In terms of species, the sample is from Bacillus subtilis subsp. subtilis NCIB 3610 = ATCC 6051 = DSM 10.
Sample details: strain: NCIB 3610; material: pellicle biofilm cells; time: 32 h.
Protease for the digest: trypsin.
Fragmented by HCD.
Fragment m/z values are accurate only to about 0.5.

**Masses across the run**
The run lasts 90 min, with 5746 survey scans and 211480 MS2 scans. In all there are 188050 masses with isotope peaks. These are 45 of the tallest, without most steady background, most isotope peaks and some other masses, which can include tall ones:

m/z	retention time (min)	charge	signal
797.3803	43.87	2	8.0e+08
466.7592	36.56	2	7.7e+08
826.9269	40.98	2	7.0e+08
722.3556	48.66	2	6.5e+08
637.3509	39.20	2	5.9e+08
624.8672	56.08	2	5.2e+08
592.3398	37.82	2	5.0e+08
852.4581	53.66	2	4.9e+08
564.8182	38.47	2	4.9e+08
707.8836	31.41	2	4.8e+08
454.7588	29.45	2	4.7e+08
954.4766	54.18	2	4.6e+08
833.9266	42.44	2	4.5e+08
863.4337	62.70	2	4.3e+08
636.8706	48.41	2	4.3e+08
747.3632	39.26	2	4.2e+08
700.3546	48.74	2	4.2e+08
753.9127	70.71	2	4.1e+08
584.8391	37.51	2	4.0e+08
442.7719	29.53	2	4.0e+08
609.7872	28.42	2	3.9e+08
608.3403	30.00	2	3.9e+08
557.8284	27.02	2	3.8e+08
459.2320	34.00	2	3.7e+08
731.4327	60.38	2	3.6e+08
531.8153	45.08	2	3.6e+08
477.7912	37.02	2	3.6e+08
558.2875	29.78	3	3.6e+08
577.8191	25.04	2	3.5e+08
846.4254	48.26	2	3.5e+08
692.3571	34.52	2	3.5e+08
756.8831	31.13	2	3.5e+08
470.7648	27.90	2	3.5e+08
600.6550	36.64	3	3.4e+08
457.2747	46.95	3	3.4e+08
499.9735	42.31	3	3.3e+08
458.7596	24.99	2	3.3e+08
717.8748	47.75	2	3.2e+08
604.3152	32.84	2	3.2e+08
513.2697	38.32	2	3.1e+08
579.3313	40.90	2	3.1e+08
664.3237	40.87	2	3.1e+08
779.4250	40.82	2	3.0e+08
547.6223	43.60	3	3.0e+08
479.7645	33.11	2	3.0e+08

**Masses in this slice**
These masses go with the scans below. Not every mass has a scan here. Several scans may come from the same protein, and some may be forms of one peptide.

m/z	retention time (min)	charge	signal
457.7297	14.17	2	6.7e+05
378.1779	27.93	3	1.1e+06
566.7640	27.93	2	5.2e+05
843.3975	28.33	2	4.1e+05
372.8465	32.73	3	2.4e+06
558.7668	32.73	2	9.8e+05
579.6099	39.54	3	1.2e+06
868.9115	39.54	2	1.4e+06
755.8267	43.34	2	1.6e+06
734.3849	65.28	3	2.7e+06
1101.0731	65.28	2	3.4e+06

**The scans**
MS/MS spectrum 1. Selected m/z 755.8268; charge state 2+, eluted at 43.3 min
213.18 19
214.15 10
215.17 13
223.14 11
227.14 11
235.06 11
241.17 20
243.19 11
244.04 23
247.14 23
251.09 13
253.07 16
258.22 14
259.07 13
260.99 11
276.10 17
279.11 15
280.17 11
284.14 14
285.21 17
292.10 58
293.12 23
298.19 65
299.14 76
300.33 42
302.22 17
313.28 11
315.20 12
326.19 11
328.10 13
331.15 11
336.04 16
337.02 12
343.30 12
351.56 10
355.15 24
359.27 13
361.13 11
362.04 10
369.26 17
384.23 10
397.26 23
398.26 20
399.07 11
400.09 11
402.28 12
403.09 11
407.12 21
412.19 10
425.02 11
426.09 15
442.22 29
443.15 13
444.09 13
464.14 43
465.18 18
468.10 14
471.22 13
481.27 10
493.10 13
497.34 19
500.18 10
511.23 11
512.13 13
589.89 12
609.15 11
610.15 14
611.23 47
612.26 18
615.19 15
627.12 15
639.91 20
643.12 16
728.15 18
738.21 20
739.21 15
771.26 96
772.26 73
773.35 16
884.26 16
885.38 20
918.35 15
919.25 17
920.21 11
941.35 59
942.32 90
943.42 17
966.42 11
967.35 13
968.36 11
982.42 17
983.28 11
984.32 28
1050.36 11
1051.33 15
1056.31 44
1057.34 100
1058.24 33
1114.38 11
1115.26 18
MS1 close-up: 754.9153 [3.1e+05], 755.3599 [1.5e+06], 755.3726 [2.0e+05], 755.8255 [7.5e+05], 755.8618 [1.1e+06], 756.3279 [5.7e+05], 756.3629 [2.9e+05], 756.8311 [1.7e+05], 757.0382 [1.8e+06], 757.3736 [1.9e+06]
Fragment assignments:
y2	276.10
b3	292.10
y3	407.12
y4	464.14
y4 isotope	465.18
b6-H2O	609.15
y5	611.23
y5 isotope	612.26
b6	627.12
y6	771.26
y7	884.26
y8	941.35
y9	1056.31
Candidate peptides:
1) GAYYDGIC[Carbamidomethyl]FGMTR: high, 99%

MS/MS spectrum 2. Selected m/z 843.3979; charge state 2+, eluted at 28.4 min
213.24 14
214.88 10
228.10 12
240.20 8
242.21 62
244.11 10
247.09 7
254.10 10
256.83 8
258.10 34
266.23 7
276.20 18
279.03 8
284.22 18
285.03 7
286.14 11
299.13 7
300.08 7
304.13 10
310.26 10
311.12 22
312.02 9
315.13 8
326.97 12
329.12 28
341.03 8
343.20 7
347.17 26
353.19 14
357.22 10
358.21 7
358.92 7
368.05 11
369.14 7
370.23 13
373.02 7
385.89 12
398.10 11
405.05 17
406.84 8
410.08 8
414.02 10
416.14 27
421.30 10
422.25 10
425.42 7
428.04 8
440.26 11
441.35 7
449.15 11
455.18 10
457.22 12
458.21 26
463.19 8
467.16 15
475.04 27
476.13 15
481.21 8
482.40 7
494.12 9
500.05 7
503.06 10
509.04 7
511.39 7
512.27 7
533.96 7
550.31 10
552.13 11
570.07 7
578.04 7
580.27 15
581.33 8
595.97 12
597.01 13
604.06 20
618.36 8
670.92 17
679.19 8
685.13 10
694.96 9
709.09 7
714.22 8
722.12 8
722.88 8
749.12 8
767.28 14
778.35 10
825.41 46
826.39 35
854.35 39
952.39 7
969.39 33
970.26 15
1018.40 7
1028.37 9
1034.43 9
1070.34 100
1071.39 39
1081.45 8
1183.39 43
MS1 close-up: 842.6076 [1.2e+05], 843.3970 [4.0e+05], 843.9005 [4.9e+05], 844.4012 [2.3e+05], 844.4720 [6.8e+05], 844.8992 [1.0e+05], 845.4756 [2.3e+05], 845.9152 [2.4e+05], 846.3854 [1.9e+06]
Fragment assignments:
b3	242.21
y2-H2O	258.10
y2	276.20
b4-H2O	311.12
b4	329.12
y3	347.17
b5-H2O	398.10
b5	416.14
y4-H2O	457.22
y4-NH3	458.21
y4 or a6	475.04
b6	503.06
y5	604.06
y6	767.28
y7	854.35
y8-NH3	952.39
y8	969.39
y8 isotope	970.26
y9	1070.34
y9 isotope	1071.39
y10	1183.39
Candidate peptides:
1) AVASSSLTDSYEQAEK: high, 99%

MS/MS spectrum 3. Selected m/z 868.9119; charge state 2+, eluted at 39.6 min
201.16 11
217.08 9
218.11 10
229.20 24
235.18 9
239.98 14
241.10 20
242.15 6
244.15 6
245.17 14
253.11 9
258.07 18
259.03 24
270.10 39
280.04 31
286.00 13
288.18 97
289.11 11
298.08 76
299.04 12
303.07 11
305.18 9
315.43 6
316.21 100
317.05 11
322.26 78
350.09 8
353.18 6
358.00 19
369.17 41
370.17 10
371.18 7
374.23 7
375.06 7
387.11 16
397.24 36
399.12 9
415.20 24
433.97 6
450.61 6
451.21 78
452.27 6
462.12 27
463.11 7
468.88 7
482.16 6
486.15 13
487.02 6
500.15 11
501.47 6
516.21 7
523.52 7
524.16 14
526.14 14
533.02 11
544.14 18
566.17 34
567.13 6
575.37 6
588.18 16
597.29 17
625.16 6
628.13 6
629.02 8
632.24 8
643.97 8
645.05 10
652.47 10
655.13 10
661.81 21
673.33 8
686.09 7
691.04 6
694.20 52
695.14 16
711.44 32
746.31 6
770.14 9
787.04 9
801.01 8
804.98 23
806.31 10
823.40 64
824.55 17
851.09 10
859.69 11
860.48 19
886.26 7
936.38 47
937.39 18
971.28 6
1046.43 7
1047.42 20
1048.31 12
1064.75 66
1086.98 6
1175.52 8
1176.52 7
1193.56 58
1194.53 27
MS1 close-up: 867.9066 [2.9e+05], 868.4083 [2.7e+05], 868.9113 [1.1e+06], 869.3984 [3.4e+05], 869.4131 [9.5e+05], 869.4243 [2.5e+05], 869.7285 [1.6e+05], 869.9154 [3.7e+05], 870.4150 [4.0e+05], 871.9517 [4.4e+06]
Fragment assignments:
a2	288.18
b2-H2O	298.08
y2-NH3	305.18
b2	316.21
y2	322.26
a3	387.11
b3-H2O	397.24
b3	415.20
y3	451.21
y3 isotope	452.27
y7++	468.88
a4	516.21
b4-H2O	526.14
y8++	533.02
b4	544.14
y4	566.17
y4 isotope	567.13
y9++	597.29
b5-H2O	655.13
y10++	661.81
b5	673.33
y5	694.20
y5 isotope	695.14
y11++	711.44
y6-NH3	806.31
y6	823.40
y6 isotope	824.55
y7	936.38
y7 isotope	937.39
y8-H2O	1046.43
y8	1064.75
y9-H2O	1175.52
y9	1193.56
y9 isotope	1194.53
Candidate peptides:
1) EWVEEQLEKDEFR: high, 99%

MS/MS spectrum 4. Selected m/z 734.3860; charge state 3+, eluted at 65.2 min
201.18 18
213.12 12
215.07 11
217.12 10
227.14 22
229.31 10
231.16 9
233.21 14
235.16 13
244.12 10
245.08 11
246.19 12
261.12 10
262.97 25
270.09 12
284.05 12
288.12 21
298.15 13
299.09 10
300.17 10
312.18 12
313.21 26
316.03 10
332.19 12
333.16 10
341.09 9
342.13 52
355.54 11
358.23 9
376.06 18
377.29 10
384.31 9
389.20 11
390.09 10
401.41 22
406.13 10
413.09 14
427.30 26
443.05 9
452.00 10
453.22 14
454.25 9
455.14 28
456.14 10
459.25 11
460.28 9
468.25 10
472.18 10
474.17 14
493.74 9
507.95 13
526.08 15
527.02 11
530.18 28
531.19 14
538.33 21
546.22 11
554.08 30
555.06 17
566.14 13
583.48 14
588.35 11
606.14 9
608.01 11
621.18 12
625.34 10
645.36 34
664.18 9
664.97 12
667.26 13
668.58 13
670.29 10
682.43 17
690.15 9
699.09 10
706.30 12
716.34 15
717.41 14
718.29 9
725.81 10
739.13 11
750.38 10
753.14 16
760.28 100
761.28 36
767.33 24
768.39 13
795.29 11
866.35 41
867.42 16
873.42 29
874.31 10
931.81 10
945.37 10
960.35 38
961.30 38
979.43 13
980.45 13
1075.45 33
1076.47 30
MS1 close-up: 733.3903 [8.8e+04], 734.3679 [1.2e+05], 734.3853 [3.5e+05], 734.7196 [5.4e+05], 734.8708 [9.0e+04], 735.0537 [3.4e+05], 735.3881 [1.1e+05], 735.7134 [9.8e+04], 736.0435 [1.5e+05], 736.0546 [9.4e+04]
Fragment assignments:
y2-H2O or b5++	270.09
y2	288.12
b3	313.21
y4	530.18
y9++	538.33
y5	645.36
b12++	664.97
y6	760.28
y6 isotope	761.28
b7	767.33
b7 isotope	768.39
b8	866.35
b8 isotope	867.42
y7	873.42
y7 isotope	874.31
y8	960.35
b9	979.43
y9	1075.45
Candidate peptides:
1) AIQPEDIVIFDSLDDEILR: high, 99%

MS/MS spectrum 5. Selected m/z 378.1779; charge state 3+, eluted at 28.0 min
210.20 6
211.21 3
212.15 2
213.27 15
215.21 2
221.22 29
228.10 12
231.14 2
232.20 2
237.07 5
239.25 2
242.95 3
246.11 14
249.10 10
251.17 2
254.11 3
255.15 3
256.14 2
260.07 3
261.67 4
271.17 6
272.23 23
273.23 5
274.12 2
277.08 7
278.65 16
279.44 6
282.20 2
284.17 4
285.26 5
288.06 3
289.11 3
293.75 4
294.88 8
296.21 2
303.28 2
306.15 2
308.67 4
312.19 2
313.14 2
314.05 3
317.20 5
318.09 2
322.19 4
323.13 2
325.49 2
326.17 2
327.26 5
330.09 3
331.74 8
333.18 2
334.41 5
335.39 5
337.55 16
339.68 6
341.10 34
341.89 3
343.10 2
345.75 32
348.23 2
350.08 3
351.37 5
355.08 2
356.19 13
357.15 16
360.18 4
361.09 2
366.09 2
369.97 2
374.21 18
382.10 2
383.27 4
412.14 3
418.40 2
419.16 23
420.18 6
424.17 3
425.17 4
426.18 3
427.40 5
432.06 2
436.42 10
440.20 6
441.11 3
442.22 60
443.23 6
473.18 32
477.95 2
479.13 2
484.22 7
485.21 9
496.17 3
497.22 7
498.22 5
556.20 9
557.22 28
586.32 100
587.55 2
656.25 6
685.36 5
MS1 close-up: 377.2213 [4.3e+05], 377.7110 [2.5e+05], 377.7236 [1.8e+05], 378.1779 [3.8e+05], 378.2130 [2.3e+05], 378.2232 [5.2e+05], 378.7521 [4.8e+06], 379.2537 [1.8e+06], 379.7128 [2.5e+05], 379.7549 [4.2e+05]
Fragment assignments:
y2	272.23
y4++	278.65
y3	419.16
y3 isotope	420.18
y7++	436.42
y4	556.20
Candidate peptides:
1) NM[Oxidation]DSLHFPR: fairly high, 85%

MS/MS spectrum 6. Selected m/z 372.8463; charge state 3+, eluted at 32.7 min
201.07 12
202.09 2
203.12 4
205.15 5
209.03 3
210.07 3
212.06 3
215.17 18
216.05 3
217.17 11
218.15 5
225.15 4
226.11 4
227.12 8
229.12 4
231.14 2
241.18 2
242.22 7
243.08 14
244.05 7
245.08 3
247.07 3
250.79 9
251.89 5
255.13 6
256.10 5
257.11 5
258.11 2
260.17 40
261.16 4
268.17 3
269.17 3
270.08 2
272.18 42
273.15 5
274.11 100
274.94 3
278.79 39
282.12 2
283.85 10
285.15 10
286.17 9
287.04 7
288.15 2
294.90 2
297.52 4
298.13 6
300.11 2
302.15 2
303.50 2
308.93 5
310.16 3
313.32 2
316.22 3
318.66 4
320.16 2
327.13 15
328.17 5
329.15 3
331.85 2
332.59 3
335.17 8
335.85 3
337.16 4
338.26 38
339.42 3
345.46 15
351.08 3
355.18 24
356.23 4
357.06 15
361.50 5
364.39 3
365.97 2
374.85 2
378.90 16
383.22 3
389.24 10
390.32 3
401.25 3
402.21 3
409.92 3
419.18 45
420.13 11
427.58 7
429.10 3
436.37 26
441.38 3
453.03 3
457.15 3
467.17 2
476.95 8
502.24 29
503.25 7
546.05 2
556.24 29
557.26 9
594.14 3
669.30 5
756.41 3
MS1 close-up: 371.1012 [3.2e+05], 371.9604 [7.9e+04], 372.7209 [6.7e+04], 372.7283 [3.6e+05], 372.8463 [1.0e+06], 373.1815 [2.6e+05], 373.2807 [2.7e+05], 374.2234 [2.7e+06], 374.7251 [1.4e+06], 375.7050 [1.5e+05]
Compared with scan 5, this peptide measures about 15.99 Da lighter. The peaks in common include that scan's y2, y3, y4, y4++ and y7++.
Fragment assignments:
y2	272.18
y4++	278.79
y6++	378.90
y3	419.18
y3 isotope	420.13
y7++	436.37
y8++	502.24
y4	556.24
y4 isotope	557.26
y5	669.30
y6	756.41
Candidate peptides:
1) NMDSLHFPR: high, 99%

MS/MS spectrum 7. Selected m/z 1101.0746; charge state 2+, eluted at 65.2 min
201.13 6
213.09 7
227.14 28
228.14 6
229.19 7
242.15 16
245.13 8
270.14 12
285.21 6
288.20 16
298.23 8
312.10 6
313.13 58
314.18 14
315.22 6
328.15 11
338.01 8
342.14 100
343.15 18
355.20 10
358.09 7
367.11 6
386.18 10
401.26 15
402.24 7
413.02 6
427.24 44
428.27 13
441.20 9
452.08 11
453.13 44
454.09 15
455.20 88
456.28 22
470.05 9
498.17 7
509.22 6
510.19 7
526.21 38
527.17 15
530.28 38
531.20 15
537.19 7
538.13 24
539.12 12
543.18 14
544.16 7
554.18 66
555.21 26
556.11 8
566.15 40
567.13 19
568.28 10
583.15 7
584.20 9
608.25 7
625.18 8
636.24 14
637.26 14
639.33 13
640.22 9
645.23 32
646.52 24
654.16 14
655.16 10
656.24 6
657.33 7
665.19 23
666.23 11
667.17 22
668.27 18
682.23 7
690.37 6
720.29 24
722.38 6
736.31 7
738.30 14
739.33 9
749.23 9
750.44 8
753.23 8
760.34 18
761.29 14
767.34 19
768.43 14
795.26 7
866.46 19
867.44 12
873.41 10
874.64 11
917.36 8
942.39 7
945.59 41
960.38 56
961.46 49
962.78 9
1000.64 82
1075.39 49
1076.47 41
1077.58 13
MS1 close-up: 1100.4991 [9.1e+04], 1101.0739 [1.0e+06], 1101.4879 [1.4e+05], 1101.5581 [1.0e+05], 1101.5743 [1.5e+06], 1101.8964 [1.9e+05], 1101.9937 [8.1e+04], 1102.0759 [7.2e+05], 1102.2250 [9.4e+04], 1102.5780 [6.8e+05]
The same neutral mass as scan 4, in a different charge state and at about the same time. The peaks in common include that scan's y2, y4, y5, y6, y7, y8, y9 and y9++.
Fragment assignments:
y2-H2O	270.14
a3	285.21
y2	288.20
b3	313.13
y3	401.26
y4	530.28
y4 isotope	531.20
y9++	538.13
b6-H2O	636.24
b6-NH3	637.26
y5	645.23
b6	654.16
b7-H2O	749.23
y6	760.34
b7	767.34
b8	866.46
b8 isotope	867.44
y7	873.41
y8-H2O	942.39
y8	960.38
y9	1075.39
y9 isotope	1076.47
Candidate peptides:
1) AIQPEDIVIFDSLDDEILR: high, 99%

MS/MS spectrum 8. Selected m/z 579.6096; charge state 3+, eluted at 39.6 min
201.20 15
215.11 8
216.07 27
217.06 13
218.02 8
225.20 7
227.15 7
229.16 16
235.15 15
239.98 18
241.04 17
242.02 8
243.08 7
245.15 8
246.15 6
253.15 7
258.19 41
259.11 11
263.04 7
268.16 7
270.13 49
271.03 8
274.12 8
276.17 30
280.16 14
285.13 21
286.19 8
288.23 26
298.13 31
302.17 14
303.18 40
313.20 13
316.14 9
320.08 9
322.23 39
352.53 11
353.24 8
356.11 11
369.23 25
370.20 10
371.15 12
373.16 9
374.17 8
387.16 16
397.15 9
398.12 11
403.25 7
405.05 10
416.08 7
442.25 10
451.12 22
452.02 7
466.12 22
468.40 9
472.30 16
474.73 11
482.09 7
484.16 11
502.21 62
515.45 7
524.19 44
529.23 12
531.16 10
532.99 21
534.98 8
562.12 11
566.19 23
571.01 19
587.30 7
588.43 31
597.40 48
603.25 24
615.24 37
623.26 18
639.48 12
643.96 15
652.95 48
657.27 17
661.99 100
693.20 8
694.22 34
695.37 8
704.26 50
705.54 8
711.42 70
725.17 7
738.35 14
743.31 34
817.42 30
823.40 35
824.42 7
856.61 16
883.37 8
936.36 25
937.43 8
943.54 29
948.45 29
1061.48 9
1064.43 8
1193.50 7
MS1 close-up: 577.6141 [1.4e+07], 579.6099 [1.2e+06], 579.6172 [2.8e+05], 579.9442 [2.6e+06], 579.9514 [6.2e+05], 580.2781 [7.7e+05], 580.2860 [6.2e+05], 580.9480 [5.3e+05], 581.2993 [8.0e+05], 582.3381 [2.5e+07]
Same neutral mass as scan 3, at another charge and at about the same time. Recurring here: scan 3's y6, y7, y8, y8++, y9, y9++, y10++ and y11++.
Fragment assignments:
b2-H2O	298.13
b2	316.14
y2	322.23
a3	387.16
b3-H2O	397.15
y6-H2O++	403.25
y3	451.12
y3 isotope	452.02
y11+++	474.73
y8++	532.99
y4	566.19
y9++	597.40
b10++	643.96
y10++	661.99
y5	694.22
y5 isotope	695.37
y11++	711.42
y6	823.40
y6 isotope	824.42
y7	936.36
y7 isotope	937.43
y8	1064.43
y9	1193.50
Candidate peptides:
1) EWVEEQLEKDEFR: high, 99%

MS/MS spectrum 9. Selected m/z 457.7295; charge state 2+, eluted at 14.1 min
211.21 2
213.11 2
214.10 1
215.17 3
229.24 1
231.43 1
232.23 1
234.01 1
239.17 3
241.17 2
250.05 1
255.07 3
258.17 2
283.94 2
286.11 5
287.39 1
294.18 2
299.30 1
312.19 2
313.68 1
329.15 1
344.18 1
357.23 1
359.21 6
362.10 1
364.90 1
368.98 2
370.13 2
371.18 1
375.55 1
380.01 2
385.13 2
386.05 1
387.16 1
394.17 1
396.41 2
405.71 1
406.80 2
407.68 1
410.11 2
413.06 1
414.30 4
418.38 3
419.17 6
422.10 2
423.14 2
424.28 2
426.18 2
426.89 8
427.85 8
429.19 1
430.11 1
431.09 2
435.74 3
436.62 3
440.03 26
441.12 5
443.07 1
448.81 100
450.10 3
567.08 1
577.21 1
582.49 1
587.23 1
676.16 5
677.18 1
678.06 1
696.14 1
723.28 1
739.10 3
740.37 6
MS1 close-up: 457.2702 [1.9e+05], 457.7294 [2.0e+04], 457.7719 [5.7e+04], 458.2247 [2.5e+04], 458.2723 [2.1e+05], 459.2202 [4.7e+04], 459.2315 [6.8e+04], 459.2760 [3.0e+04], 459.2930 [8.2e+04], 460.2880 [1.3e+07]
Fragment assignments: no ion series assigned
Candidate peptides: unassigned

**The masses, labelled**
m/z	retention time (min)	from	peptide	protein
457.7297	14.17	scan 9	unassigned	-
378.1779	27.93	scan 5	NM[Oxidation]DSLHFPR	yokL
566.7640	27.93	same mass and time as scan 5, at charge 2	NM[Oxidation]DSLHFPR	yokL
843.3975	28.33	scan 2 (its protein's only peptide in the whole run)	AVASSSLTDSYEQAEK	ysfB (rests on one peptide)
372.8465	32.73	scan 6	NMDSLHFPR	yokL
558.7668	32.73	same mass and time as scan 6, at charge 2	NMDSLHFPR	yokL
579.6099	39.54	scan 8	EWVEEQLEKDEFR	yokL
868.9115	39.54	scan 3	EWVEEQLEKDEFR	yokL
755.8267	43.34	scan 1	GAYYDGIC[Carbamidomethyl]FGMTR	yokL
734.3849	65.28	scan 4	AIQPEDIVIFDSLDDEILR	yokL
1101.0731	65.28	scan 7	AIQPEDIVIFDSLDDEILR	yokL

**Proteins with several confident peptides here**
- Scans 1, 3, 4, 5, 6, 7 and 8: 4 peptides of SPbeta prophage-derived uncharacterized N-acetyltransferase YokL (yokL, O31995). These scans cover residues 15-42, 49-61 and 157-169 of its 177 residues.